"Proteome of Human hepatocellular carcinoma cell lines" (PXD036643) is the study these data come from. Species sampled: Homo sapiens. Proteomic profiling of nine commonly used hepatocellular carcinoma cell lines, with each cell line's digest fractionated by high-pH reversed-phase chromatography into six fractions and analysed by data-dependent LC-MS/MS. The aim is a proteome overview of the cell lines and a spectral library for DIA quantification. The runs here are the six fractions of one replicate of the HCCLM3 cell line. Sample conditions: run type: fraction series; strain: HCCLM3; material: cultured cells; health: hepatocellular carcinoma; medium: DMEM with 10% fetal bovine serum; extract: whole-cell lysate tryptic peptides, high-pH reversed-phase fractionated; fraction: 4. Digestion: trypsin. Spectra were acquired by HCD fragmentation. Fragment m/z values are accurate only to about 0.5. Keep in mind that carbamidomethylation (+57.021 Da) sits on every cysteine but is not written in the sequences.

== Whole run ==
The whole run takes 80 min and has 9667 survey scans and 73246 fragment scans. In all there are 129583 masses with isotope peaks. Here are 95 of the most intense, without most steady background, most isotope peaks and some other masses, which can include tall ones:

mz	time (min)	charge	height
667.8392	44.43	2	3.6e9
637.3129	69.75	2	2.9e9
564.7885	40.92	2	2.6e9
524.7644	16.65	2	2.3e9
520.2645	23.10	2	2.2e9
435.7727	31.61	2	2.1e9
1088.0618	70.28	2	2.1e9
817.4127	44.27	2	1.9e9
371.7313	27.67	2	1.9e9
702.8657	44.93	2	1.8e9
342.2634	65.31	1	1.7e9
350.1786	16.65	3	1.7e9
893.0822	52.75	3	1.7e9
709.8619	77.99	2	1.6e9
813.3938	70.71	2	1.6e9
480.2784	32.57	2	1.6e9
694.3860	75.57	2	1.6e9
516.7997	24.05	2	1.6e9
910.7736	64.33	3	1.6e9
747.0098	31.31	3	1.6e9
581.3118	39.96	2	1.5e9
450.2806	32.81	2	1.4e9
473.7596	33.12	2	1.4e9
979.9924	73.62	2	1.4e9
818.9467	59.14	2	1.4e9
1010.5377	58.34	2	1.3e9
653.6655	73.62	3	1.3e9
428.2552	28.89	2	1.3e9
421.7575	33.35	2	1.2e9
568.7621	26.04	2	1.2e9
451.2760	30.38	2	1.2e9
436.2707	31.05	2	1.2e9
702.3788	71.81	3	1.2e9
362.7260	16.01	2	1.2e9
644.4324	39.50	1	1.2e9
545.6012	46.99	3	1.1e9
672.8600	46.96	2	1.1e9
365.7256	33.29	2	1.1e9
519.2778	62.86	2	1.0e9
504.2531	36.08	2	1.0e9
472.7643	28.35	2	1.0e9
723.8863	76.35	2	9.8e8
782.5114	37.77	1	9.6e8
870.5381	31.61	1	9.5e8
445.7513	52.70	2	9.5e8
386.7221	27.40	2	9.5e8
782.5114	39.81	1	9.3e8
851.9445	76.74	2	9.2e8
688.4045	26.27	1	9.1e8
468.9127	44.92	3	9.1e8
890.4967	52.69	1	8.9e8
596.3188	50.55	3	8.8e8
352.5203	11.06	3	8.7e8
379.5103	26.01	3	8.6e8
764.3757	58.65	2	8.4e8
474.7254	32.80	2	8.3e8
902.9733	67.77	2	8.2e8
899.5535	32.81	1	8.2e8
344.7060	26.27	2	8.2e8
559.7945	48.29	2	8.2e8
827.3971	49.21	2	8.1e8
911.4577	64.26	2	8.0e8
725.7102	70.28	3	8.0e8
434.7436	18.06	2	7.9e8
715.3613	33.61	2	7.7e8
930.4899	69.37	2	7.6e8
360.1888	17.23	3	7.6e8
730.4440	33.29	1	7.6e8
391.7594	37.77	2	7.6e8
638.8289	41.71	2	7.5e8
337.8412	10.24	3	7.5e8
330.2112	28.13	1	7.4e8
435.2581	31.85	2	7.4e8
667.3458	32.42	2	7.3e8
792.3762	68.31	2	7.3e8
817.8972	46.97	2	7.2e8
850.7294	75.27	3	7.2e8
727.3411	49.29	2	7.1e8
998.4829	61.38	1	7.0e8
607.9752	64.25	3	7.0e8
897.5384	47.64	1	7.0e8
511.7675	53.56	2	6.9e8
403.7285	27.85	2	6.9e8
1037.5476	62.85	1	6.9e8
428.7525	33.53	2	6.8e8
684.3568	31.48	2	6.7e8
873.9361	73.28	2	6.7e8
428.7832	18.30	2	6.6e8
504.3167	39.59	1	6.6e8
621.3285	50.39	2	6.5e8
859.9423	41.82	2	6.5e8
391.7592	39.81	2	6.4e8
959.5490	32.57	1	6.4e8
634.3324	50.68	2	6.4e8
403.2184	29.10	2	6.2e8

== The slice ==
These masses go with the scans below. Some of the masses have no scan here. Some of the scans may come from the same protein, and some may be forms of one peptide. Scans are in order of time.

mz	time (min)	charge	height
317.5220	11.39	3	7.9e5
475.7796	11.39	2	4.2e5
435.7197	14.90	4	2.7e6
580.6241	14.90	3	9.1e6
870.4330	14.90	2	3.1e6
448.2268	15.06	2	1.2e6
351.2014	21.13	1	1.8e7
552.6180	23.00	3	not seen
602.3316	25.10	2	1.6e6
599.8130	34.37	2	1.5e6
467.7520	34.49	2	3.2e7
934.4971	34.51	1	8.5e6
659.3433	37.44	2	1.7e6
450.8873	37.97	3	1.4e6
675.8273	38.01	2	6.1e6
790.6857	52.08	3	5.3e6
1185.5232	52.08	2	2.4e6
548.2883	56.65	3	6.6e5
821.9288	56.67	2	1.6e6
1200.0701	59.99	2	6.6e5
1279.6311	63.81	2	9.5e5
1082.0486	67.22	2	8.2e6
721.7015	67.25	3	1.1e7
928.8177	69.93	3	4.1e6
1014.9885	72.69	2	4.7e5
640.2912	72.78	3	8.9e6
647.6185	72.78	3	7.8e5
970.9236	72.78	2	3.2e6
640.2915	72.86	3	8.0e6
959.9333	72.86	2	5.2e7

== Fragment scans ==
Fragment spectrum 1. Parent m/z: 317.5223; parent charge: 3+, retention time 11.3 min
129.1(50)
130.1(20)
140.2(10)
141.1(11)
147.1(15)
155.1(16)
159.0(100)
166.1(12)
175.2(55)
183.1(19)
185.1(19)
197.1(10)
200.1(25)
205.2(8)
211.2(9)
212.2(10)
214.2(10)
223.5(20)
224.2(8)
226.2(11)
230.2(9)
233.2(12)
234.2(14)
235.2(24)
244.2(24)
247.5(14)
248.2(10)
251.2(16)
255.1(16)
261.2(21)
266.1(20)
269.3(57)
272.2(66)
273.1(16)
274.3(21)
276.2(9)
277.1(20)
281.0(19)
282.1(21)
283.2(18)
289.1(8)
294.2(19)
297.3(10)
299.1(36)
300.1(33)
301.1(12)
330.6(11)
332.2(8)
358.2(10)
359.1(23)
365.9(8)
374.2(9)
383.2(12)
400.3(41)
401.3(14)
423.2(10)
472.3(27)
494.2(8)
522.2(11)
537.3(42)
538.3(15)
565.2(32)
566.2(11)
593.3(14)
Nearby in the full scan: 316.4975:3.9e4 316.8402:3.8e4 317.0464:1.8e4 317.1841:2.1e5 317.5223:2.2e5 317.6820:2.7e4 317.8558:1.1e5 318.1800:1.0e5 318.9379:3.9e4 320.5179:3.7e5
Assignments: 175.2 -> y1, 272.2 -> y2, 400.3 -> y3, 537.3 -> y4, 269.3 -> y4^2+, 276.2 -> b5^2+, 159.0 -> a2, 401.3 -> y3 M+1, 538.3 -> y4 M+1
Candidates:
#1 SVNLHKPR: 98%

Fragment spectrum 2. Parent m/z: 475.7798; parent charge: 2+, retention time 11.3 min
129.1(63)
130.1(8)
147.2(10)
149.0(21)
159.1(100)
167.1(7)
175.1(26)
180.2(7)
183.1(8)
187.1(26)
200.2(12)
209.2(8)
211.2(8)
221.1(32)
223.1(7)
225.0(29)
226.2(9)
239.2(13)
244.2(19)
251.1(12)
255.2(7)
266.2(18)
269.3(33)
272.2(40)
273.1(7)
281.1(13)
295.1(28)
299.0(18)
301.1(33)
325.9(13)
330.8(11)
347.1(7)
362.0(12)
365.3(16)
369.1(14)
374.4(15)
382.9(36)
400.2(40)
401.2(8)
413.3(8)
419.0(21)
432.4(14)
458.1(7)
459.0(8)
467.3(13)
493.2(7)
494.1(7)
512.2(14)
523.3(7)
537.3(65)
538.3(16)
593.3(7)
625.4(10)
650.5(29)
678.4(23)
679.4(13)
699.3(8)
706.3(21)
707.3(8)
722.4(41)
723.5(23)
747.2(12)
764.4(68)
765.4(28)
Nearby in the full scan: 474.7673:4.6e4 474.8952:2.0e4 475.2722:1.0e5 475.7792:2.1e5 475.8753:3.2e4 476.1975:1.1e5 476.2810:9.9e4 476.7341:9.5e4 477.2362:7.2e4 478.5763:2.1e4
The same neutral mass as scan 1, in a different charge state and at about the same time. Shared peaks include that scan's y1, y2, y3, y4 and y4^2+.
Assignments: 175.1 -> y1, 272.2 -> y2, 400.2 -> y3, 537.3 -> y4, 269.3 -> y4^2+, 650.5 -> y5, 325.9 -> y5^2+, 764.4 -> y6, 382.9 -> y6^2+, 432.4 -> y7^2+, 187.1 -> b2, 301.1 -> b3, 255.2 -> y2-NH3, 159.1 -> a2, 523.3 -> a5, 401.2 -> y3 M+1, 538.3 -> y4 M+1, 765.4 -> y6 M+1
Candidates:
#1 SVNLHKPR: 99%

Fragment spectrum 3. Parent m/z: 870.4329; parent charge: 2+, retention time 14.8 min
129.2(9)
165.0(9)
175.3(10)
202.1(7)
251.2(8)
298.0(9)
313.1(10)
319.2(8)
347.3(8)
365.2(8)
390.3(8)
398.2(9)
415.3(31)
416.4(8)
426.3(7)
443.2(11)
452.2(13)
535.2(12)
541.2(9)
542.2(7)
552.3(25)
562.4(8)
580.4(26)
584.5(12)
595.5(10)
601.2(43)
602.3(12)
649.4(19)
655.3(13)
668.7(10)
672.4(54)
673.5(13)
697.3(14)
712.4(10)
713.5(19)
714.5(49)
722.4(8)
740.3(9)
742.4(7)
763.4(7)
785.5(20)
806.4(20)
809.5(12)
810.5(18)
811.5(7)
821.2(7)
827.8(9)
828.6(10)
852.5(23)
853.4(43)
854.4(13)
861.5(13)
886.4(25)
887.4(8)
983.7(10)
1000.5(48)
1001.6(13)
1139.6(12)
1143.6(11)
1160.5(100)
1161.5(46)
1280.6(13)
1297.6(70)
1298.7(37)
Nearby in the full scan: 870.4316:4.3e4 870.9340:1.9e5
Assignments: 175.3 -> y1, 319.2 -> y3, 390.3 -> y4, 601.2 -> y6, 672.4 -> y7, 785.5 -> y8, 886.4 -> y9, 1000.5 -> y10, 1160.5 -> y11, 1297.6 -> y12, 649.4 -> y12^2+, 806.4 -> y15^2+, 443.2 -> b4, 580.4 -> b5, 740.3 -> b6, 854.4 -> b7, 1139.6 -> b10, 655.3 -> y7-NH3, 1280.6 -> y12-NH3, 313.1 -> b3-NH3, 426.3 -> b4-NH3, 562.4 -> b5-H2O, 722.4 -> b6-H2O, 415.3 -> a4, 552.3 -> a5, 712.4 -> a6, 861.5 -> prec-H2O^2+, 602.3 -> y6 M+1, 673.5 -> y7 M+1, 887.4 -> y9 M+1, 1001.6 -> y10 M+1, 1161.5 -> y11 M+1, 1298.7 -> y12 M+1
Candidates:
#1 KSNIHCNTIAPNAGSR: 99%

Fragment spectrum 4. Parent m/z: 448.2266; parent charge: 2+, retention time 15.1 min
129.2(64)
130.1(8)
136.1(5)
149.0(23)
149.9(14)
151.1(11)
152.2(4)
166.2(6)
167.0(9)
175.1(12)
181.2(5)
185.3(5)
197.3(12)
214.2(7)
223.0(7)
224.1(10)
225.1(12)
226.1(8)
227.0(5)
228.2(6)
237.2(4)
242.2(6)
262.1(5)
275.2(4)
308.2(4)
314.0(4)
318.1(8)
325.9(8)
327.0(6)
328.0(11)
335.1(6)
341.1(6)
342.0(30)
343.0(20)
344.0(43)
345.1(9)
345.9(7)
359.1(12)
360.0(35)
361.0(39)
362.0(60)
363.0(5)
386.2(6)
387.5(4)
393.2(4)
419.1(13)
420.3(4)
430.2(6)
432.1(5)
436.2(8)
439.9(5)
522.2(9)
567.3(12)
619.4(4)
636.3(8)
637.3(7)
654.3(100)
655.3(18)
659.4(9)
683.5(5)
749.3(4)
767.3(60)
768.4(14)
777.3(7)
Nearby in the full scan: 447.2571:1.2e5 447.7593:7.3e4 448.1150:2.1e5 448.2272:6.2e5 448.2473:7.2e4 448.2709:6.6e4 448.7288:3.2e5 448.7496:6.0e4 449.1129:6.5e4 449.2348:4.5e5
Assignments: 175.1 -> y1, 335.1 -> y2, 436.2 -> y3, 567.3 -> y4, 654.3 -> y5, 328.0 -> y5^2+, 767.3 -> y6, 242.2 -> b2, 318.1 -> y2-NH3, 419.1 -> y3-NH3, 636.3 -> y5-H2O, 749.3 -> y6-H2O, 224.1 -> b2-H2O, 225.1 -> b2-NH3, 214.2 -> a2, 420.3 -> y3-NH3 M+1, 655.3 -> y5 M+1, 768.4 -> y6 M+1
Candidates:
#1 KLSMTCR: 99%

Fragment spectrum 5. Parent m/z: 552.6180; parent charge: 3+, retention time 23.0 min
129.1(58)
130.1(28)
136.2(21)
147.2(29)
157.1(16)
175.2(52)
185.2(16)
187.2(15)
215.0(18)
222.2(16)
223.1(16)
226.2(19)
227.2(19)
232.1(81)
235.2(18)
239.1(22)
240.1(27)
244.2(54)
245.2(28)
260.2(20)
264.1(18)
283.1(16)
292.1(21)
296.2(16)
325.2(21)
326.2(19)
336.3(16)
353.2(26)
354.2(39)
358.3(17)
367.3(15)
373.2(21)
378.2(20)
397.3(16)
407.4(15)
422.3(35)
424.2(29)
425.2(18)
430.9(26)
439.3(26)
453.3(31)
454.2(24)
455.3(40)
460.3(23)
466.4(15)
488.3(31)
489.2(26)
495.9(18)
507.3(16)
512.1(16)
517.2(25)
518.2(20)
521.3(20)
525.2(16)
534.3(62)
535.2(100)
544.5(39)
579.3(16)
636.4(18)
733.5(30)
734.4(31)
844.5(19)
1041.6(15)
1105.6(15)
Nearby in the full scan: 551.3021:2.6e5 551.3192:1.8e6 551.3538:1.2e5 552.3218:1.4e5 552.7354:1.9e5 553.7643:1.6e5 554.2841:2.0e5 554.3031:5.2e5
Assignments: none
Candidates: no confident match

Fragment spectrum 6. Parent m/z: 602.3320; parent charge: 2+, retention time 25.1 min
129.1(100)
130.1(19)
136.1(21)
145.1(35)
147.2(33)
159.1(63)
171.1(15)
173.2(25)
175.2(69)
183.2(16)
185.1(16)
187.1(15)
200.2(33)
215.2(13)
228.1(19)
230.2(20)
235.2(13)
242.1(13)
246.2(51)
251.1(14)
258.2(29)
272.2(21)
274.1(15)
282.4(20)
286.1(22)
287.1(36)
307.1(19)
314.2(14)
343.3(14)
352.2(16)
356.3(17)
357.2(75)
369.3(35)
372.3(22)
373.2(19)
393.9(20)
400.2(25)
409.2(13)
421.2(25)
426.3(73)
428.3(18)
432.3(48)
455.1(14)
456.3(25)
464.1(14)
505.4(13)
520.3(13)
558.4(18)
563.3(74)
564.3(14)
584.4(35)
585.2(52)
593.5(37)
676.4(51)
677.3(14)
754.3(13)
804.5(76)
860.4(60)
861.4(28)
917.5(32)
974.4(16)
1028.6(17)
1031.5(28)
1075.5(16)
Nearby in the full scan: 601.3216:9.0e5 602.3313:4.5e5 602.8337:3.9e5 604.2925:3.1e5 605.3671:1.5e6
Assignments: 175.2 -> y1, 272.2 -> y2, 369.3 -> y3, 426.3 -> y4, 563.3 -> y5, 282.4 -> y5^2+, 676.4 -> y6, 804.5 -> y7, 917.5 -> y8, 1031.5 -> y9, 173.2 -> b2, 287.1 -> b3, 400.2 -> b4, 352.2 -> y3-NH3, 409.2 -> y4-NH3, 145.1 -> a2, 372.3 -> a4, 593.5 -> prec-H2O^2+, 564.3 -> y5 M+1, 677.3 -> y6 M+1
Candidates:
#1 TANIQLHGPPR: 99%

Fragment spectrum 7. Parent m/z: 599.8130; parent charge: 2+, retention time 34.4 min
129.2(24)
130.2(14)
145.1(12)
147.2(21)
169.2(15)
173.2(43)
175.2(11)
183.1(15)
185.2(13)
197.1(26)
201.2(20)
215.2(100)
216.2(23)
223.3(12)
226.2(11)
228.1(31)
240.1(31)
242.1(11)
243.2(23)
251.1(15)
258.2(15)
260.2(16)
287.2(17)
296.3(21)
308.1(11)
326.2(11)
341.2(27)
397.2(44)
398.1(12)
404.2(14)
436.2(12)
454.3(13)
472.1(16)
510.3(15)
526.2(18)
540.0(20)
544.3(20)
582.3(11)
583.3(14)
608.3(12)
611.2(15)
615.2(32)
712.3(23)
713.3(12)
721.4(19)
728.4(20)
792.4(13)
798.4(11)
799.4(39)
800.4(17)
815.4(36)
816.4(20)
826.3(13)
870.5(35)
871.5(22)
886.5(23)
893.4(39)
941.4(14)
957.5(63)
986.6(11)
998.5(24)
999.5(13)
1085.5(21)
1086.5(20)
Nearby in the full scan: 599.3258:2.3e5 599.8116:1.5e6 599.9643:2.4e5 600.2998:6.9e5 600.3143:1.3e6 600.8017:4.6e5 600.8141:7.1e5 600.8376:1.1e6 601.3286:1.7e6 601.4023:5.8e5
Assignments: 147.2 -> y1, 260.2 -> y2, 397.2 -> y3, 526.2 -> y4, 712.3 -> y5, 799.4 -> y6, 870.5 -> y7, 941.4 -> y8, 998.5 -> y9, 1085.5 -> y10, 201.2 -> b2, 258.2 -> b3, 129.2 -> y1-H2O, 242.1 -> y2-H2O, 243.2 -> y2-NH3, 183.1 -> b2-H2O, 240.1 -> b3-H2O, 173.2 -> a2, 398.1 -> y3 M+1, 713.3 -> y5 M+1, 800.4 -> y6 M+1, 871.5 -> y7 M+1, 999.5 -> y9 M+1
Candidates:
#1 LSGAASWEHIK: 99%

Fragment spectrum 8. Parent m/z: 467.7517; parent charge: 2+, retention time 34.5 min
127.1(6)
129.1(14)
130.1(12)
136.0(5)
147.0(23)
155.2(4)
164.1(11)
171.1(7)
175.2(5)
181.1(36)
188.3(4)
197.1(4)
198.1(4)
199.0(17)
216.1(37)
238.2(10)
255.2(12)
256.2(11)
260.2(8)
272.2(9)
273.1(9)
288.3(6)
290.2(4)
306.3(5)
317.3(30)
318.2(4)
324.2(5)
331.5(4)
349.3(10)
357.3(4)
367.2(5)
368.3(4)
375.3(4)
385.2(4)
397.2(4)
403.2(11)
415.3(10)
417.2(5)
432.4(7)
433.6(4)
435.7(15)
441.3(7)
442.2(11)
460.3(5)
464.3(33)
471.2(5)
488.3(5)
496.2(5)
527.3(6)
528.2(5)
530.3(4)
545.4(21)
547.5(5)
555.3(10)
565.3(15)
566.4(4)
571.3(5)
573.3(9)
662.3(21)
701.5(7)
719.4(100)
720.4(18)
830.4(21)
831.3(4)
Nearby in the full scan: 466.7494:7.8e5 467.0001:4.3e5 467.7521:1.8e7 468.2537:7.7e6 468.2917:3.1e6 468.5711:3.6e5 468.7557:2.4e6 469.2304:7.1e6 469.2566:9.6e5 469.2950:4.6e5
Assignments: 147.0 -> y1, 260.2 -> y2, 317.3 -> y3, 464.3 -> y4, 565.3 -> y5, 662.3 -> y6, 719.4 -> y7, 216.1 -> b2, 471.2 -> b5, 129.1 -> y1-H2O, 701.5 -> y7-H2O, 830.4 -> y8-NH3, 199.0 -> b2-NH3, 255.2 -> b3-H2O, 566.4 -> y5 M+1, 720.4 -> y7 M+1, 831.3 -> y8-NH3 M+1
Candidates:
#1 SQGPTFGIK: 99%

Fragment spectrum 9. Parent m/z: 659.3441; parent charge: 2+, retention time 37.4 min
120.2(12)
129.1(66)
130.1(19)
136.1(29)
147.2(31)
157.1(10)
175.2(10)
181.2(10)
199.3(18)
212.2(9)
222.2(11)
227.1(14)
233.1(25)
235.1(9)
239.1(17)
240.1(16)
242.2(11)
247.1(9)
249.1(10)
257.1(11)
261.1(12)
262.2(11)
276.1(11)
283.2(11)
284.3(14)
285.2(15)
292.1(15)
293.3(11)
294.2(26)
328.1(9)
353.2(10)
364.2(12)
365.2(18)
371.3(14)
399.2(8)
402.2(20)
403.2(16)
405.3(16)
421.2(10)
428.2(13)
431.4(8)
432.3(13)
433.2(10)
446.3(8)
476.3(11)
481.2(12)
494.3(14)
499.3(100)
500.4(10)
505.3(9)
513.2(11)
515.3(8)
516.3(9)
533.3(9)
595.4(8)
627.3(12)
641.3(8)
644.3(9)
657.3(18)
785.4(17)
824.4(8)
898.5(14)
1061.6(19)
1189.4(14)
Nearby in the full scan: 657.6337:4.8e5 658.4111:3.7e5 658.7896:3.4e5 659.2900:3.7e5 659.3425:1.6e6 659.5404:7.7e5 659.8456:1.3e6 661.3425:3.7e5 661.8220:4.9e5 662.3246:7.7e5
Assignments: 147.2 -> y1, 294.2 -> y2, 365.2 -> y3, 494.3 -> y4, 657.3 -> y5, 785.4 -> y6, 898.5 -> y7, 1061.6 -> y8, 595.4 -> y9^2+, 257.1 -> b2, 533.3 -> b4, 824.4 -> b6, 129.1 -> y1-H2O, 276.1 -> y2-H2O, 476.3 -> y4-H2O, 239.1 -> b2-H2O, 402.2 -> b3-H2O, 515.3 -> b4-H2O, 516.3 -> b4-NH3, 644.3 -> b5-NH3, 505.3 -> a4, 120.2 -> F immonium, 136.1 -> Y immonium
Candidates:
#1 KQYIQYEAFK: 99%

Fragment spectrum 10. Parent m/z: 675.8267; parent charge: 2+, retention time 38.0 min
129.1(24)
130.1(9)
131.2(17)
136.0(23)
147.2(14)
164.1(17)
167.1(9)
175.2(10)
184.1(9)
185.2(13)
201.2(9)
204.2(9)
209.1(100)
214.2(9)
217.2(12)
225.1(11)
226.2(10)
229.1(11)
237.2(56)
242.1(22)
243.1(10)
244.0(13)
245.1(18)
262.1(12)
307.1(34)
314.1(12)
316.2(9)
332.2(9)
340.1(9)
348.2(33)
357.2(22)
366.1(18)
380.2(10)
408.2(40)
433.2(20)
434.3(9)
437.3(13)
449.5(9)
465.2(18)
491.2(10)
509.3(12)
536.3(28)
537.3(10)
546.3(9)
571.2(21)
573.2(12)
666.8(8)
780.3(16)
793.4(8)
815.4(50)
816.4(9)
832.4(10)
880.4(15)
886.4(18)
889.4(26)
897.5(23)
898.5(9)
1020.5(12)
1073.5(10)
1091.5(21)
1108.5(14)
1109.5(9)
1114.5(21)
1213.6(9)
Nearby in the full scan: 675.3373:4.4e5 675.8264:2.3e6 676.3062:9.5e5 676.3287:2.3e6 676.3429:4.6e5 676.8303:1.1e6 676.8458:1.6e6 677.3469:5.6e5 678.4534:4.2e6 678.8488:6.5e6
Assignments: 147.2 -> y1, 307.1 -> y2, 408.2 -> y3, 571.2 -> y4, 815.4 -> y6, 886.4 -> y7, 1114.5 -> y9, 1213.6 -> y10, 237.2 -> b2, 366.1 -> b3, 465.2 -> b4, 536.3 -> b5, 780.3 -> b7, 129.1 -> y1-H2O, 348.2 -> b3-H2O, 209.1 -> a2, 437.3 -> a4, 666.8 -> prec-H2O^2+, 136.0 -> Y immonium, 537.3 -> b5 M+1, 816.4 -> y6 M+1
Candidates:
#1 HVEVAPFYTCK: 99%

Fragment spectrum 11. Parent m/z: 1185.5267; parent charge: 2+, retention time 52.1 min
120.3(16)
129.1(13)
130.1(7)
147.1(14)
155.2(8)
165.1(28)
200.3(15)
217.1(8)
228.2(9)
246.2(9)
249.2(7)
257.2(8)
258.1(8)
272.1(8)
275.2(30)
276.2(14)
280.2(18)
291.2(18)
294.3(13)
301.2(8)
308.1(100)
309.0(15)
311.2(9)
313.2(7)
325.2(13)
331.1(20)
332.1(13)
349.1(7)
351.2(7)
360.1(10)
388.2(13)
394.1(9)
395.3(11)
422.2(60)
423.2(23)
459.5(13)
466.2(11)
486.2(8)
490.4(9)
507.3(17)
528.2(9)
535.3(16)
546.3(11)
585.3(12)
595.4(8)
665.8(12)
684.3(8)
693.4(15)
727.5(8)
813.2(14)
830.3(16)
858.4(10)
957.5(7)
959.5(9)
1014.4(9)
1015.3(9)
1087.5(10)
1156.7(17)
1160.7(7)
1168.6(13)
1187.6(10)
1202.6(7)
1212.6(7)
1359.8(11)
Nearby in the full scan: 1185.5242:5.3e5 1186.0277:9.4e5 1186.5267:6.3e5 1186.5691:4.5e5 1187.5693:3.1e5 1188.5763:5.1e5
Assignments: 147.1 -> y1, 246.2 -> y2, 546.3 -> y5, 693.4 -> y6, 959.5 -> y8, 1087.5 -> y9, 1202.6 -> y10, 308.1 -> b2, 422.2 -> b3, 535.3 -> b4, 1168.6 -> b11, 129.1 -> y1-H2O, 228.2 -> y2-H2O, 280.2 -> a2, 394.1 -> a3, 507.3 -> a4, 830.3 -> y7 or b15-H2O^2+, 423.2 -> b3 M+1
Candidates:
#1 FCNIMGSSN(deam)GVDQEHFSNVVK: 90%

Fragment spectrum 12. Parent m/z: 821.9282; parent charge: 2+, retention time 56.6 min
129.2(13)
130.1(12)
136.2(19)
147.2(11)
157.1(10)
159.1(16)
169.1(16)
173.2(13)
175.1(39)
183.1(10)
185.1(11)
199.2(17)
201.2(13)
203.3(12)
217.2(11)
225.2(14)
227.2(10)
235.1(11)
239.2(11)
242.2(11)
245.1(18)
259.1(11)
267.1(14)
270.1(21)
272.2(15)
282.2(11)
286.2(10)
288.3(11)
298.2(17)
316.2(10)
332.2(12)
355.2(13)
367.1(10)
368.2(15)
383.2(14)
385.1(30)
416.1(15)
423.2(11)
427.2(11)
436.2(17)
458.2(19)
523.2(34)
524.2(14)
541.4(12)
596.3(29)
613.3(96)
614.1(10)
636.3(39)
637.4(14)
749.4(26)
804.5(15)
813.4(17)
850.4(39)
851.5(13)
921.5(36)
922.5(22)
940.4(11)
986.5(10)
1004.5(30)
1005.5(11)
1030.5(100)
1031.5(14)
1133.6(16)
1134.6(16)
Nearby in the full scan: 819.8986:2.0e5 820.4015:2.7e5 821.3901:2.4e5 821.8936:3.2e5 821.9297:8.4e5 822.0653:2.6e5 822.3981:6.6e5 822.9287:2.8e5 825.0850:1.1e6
Assignments: 175.1 -> y1, 804.5 -> y6, 1030.5 -> y8, 270.1 -> b2, 385.1 -> b3, 613.3 -> b5, 940.4 -> b8, 157.1 -> y1-H2O, 286.2 -> y2-NH3, 367.1 -> b3-H2O, 368.2 -> b3-NH3, 596.3 -> b5-NH3, 242.2 -> a2, 159.1 -> W immonium, 1031.5 -> y8 M+1
Candidates:
#1 RLDIDPETITWQR: 99%

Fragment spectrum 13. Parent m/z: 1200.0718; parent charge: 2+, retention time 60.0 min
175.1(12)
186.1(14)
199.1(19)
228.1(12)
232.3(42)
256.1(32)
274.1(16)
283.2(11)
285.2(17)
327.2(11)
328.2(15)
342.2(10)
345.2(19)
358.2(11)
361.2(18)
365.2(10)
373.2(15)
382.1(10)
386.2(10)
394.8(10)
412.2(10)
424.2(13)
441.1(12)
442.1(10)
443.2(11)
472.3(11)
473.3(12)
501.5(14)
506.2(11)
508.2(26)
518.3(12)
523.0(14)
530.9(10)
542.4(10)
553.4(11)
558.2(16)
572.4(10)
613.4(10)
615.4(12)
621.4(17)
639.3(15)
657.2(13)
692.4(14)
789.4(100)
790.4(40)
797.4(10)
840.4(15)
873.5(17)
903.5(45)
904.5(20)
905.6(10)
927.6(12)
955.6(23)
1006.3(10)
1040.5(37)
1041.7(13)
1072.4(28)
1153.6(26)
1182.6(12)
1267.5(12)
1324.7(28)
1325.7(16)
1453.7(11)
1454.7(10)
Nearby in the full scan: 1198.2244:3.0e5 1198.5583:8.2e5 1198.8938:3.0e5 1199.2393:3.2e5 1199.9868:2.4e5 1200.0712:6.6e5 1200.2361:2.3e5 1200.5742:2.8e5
Assignments: 175.1 -> y1, 232.3 -> y2, 361.2 -> y3, 508.2 -> y4, 621.4 -> y5, 692.4 -> y6, 789.4 -> y7, 903.5 -> y8, 1040.5 -> y9, 1153.6 -> y10, 1267.5 -> y11, 1324.7 -> y12, 1453.7 -> y13, 274.1 -> b3, 373.2 -> b4, 558.2 -> b6, 199.1 -> b2-H2O, 256.1 -> b3-H2O, 639.3 -> b7-H2O, 345.2 -> a4, 473.3 -> a5, 790.4 -> y7 M+1, 904.5 -> y8 M+1, 1325.7 -> y12 M+1, 1454.7 -> y13 M+1
Candidates:
#1 DTGVQGVMSAEGNLHNPALFEGR: 99%

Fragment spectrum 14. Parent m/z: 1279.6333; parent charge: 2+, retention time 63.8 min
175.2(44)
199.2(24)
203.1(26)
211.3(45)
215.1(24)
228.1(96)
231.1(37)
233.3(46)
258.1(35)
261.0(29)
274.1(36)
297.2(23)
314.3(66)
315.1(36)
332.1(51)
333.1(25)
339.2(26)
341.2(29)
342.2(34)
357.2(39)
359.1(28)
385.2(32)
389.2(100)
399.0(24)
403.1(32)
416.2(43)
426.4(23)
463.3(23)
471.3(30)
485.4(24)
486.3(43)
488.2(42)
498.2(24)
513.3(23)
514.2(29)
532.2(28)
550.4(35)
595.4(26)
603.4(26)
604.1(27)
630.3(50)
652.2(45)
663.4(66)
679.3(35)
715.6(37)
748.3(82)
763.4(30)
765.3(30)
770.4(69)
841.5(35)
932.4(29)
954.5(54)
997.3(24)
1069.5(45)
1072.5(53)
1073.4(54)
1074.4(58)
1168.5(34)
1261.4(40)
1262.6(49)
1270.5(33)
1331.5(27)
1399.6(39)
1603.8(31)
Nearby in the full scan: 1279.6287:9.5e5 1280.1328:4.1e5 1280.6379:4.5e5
Assignments: 463.3 -> y5, 550.4 -> y6, 748.3 -> y8, 932.4 -> y10, 1069.5 -> y11, 1168.5 -> y12, 1331.5 -> y13, 1603.8 -> y16, 228.1 -> b2, 357.2 -> b3, 630.3 -> b6, 532.2 -> y6-H2O, 339.2 -> b3-H2O, 498.2 -> b5-NH3, 1270.5 -> prec-H2O^2+
Candidates:
#1 VQETGDIVISNAYVDLAPTSGTSAK and a sodium ion in place of a proton (+21.982 Da), position not fixed by the fragments: 40%

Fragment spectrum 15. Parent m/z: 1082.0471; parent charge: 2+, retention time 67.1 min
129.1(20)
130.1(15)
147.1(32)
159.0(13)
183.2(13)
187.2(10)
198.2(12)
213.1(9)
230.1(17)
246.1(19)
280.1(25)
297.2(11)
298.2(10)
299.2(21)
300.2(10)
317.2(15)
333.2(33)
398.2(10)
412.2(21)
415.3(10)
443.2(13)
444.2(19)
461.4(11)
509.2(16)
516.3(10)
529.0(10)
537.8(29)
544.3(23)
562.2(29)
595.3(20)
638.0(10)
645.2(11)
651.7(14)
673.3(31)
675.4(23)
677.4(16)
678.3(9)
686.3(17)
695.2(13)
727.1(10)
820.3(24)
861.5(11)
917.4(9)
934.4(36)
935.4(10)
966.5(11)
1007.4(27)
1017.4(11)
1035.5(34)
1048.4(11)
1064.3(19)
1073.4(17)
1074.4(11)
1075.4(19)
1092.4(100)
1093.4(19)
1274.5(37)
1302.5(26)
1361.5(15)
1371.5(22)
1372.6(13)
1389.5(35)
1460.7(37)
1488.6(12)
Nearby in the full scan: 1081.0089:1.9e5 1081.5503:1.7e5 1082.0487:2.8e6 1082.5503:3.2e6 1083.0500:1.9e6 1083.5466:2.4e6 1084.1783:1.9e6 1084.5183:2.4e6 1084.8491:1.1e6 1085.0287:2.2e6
Assignments: 147.1 -> y1, 246.1 -> y2, 333.2 -> y3, 461.4 -> y4, 562.2 -> y5, 675.4 -> y6, 861.5 -> y8, 415.3 -> b3, 544.3 -> b4, 673.3 -> b5, 820.3 -> b6, 934.4 -> b7, 1035.5 -> b8, 1092.4 -> b9, 595.3 -> b10^2+, 1302.5 -> b11, 1389.5 -> b12, 1488.6 -> b13, 443.2 -> y4-H2O, 444.2 -> y4-NH3, 398.2 -> b3-NH3, 917.4 -> b7-NH3, 1017.4 -> b8-H2O, 1075.4 -> b9-NH3, 516.3 -> a4, 645.2 -> a5, 1007.4 -> a8, 1274.5 -> a11, 1460.7 -> a13, 129.1 -> a1 or y1-H2O, 935.4 -> b7 M+1, 1093.4 -> b9 M+1
Candidates:
#1 REEEEFNTGPLSVLTQSVK: 99%

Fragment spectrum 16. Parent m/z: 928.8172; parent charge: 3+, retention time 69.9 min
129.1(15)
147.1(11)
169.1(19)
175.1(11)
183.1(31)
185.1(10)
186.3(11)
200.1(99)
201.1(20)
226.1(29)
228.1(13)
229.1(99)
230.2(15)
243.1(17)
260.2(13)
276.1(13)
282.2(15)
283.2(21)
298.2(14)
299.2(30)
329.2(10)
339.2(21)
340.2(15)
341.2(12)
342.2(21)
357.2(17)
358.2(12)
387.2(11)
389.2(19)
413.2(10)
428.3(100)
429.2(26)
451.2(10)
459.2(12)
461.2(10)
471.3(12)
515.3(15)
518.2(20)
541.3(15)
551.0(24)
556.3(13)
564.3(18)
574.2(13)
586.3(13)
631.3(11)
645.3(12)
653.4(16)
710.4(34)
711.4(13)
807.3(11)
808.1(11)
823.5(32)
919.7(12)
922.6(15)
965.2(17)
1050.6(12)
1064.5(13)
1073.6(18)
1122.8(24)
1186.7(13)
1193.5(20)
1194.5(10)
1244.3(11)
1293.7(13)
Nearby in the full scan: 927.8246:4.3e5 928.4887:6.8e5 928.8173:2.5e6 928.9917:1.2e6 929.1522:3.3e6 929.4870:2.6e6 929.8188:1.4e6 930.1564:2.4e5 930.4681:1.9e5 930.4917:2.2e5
Assignments: 147.1 -> y1, 260.2 -> y2, 428.3 -> y4, 556.3 -> y5, 653.4 -> y6, 710.4 -> y7, 823.5 -> y8, 922.6 -> y9, 1050.6 -> y10, 807.3 -> y15^2+, 965.2 -> y18^2+, 1122.8 -> y21^2+, 1293.7 -> y24^2+, 200.1 -> b2, 299.2 -> b3, 541.3 -> b5, 129.1 -> y1-H2O, 183.1 -> b2-NH3, 282.2 -> b3-NH3, 429.2 -> y4 M+1, 711.4 -> y7 M+1
Candidates:
#1 AQVEIVTDGEEPAEMIQVLGPKPALK and a sodium ion in place of a proton (+21.982 Da), position not fixed by the fragments: 90%

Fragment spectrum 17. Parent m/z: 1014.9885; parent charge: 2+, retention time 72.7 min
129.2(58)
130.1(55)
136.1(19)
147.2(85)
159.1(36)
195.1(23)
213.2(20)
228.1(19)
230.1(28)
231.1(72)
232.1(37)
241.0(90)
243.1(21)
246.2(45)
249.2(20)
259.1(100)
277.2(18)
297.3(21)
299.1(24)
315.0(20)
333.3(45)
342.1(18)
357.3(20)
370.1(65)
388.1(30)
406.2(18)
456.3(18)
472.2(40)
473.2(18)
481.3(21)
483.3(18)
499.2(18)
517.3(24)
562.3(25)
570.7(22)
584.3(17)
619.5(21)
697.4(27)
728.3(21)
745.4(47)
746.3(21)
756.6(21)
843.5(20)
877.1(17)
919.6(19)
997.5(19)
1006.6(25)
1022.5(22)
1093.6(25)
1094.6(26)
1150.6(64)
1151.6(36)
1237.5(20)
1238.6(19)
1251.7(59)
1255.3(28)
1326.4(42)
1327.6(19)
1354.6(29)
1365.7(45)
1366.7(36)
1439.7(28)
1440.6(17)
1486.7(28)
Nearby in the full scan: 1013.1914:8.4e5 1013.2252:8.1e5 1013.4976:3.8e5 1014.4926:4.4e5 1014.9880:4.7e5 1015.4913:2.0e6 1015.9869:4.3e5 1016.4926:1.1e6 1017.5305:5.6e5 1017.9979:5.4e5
Assignments: none
Candidates: not identified

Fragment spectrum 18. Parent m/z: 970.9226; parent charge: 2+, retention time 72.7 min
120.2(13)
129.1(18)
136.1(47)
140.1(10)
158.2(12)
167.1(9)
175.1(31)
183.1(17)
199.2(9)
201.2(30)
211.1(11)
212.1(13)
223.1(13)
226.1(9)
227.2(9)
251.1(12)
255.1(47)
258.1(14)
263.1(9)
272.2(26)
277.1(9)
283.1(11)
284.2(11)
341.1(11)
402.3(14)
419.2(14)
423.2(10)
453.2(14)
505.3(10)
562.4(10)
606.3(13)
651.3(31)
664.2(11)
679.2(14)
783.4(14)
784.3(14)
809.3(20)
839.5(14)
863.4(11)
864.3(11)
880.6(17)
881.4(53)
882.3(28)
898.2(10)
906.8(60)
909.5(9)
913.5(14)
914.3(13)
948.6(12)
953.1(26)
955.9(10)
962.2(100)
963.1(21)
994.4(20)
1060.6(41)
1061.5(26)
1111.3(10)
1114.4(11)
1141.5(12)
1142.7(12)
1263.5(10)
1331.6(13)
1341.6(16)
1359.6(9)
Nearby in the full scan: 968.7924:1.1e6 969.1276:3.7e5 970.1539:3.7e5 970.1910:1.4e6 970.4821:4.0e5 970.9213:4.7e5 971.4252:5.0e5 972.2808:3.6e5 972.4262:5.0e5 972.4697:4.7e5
Assignments: 175.1 -> y1, 272.2 -> y2, 1060.6 -> y8, 251.1 -> b2, 679.2 -> b6, 881.4 -> b8, 994.4 -> b9, 1141.5 -> b10, 1359.6 -> b12, 255.1 -> y2-NH3, 783.4 -> y6-NH3, 863.4 -> b8-H2O, 1341.6 -> b12-H2O, 223.1 -> a2, 651.3 -> a6, 1331.6 -> a12, 419.2 -> b4-NH3 or y3, 962.2 -> prec-H2O^2+, 120.2 -> F immonium, 136.1 -> Y immonium, 882.3 -> b8 M+1, 1061.5 -> y8 M+1
Candidates:
#1 EVQGNESDLFMSYFPR with a sodium ion in place of a proton (+21.982 Da); the site is not settled: 90%

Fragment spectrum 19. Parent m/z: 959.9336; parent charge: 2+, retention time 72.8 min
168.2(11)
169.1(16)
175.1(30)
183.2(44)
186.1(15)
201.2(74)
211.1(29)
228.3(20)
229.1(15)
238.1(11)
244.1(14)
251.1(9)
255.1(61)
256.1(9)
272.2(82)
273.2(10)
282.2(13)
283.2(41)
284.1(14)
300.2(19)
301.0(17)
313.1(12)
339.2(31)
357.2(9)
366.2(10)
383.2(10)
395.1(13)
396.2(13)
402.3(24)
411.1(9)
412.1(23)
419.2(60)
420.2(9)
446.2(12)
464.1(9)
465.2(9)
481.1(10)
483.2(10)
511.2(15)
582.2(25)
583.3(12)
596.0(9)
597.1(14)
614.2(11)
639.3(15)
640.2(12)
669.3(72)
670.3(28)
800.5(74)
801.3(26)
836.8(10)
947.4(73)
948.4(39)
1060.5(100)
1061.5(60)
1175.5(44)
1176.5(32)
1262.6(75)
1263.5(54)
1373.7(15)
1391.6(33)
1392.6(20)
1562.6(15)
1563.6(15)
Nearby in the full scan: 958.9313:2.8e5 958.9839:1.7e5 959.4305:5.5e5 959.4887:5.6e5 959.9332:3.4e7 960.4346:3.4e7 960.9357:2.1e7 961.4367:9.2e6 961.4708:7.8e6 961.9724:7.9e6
Relative to scan 18, the neutral mass is about 21.98 Da lighter. Recurring here: scan 18's y1, y2 and y8. Shifted by that mass: that scan's b2 to 229.1.
Assignments: 175.1 -> y1, 272.2 -> y2, 419.2 -> y3, 582.2 -> y4, 669.3 -> y5, 800.5 -> y6, 947.4 -> y7, 1060.5 -> y8, 1175.5 -> y9, 1262.6 -> y10, 1391.6 -> y11, 1562.6 -> y13, 229.1 -> b2, 357.2 -> b3, 255.1 -> y2-NH3, 402.3 -> y3-NH3, 1373.7 -> y11-H2O, 211.1 -> b2-H2O, 339.2 -> b3-H2O, 396.2 -> b4-H2O, 511.2 -> b5-NH3, 639.3 -> b6-H2O, 201.2 -> a2, 420.2 -> y3 M+1, 583.3 -> y4 M+1, 670.3 -> y5 M+1, 801.3 -> y6 M+1, 948.4 -> y7 M+1, 1061.5 -> y8 M+1, 1176.5 -> y9 M+1, 1263.5 -> y10 M+1, 1392.6 -> y11 M+1, 1563.6 -> y13 M+1
Candidates:
#1 EVQGNESDLFMSYFPR: 99%

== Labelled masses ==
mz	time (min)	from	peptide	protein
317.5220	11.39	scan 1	SVNLHKPR	PEX1
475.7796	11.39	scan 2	SVNLHKPR	PEX1
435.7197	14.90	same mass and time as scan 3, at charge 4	KSNIHCNTIAPNAGSR	HSD17B4
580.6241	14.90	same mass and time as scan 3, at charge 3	KSNIHCNTIAPNAGSR	HSD17B4
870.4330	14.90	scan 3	KSNIHCNTIAPNAGSR	HSD17B4
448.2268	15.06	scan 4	KLSMTCR	PDCL
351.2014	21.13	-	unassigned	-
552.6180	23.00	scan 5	unassigned	-
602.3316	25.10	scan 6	TANIQLHGPPR	BSG
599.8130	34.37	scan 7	LSGAASWEHIK	DUS1L
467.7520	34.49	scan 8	SQGPTFGIK	MTHFD1
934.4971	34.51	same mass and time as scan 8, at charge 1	SQGPTFGIK	MTHFD1
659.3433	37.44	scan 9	KQYIQYEAFK	XPR1
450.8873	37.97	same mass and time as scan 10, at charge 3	HVEVAPFYTCK	XPR1
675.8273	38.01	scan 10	HVEVAPFYTCK	XPR1
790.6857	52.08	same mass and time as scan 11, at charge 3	FCNIMGSSN(deam)GVDQEHFSNVVK	TMOD3
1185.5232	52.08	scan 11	FCNIMGSSN(deam)GVDQEHFSNVVK	TMOD3
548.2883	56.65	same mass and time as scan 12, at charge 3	RLDIDPETITWQR	MTHFD1
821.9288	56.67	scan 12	RLDIDPETITWQR	MTHFD1
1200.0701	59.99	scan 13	DTGVQGVMSAEGNLHNPALFEGR	DUS1L
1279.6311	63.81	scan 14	VQETGDIVISNAYVDLAPTSGTSAK, carrying a sodium ion in place of a proton (+21.982 Da) at an undetermined site (only a guess)	HSD17B4, if the peptide is right
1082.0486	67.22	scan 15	REEEEFNTGPLSVLTQSVK	SNRPD2
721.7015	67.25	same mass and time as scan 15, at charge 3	REEEEFNTGPLSVLTQSVK	SNRPD2
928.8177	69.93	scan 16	AQVEIVTDGEEPAEMIQVLGPKPALK, carrying a sodium ion in place of a proton (+21.982 Da) at an undetermined site	CAPG
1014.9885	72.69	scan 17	unassigned	-
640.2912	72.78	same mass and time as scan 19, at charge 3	EVQGNESDLFMSYFPR	CAPG
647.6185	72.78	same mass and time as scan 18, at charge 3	EVQGNESDLFMSYFPR, carrying a sodium ion in place of a proton (+21.982 Da) at an undetermined site	CAPG
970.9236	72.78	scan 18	EVQGNESDLFMSYFPR with a sodium ion in place of a proton (+21.982 Da) (unlocalised)	CAPG
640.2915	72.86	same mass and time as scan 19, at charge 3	EVQGNESDLFMSYFPR	CAPG
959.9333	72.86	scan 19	EVQGNESDLFMSYFPR	CAPG

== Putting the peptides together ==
- Scans 7 and 13: 2 peptides of tRNA-dihydrouridine(16/17) synthase [NAD(P)(+)]-like (DUS1L, Q6P1R4). These scans cover residues 185-195 and 223-245 of its 473 residues.
- Scans 8 and 12: 2 peptides of C-1-tetrahydrofolate synthase, cytoplasmic (MTHFD1, P11586). These scans cover residues 413-421 and 520-532 of its 935 residues.
- Scans 9 and 10: 2 peptides of Solute carrier family 53 member 1 (XPR1, Q9UBH6). These scans cover residues 17-26 and 179-189 of its 696 residues.
- Scans 16, 18 and 19: 2 peptides of Macrophage-capping protein (CAPG, P40121). These scans cover residues 97-112 and 206-231 of its 348 residues.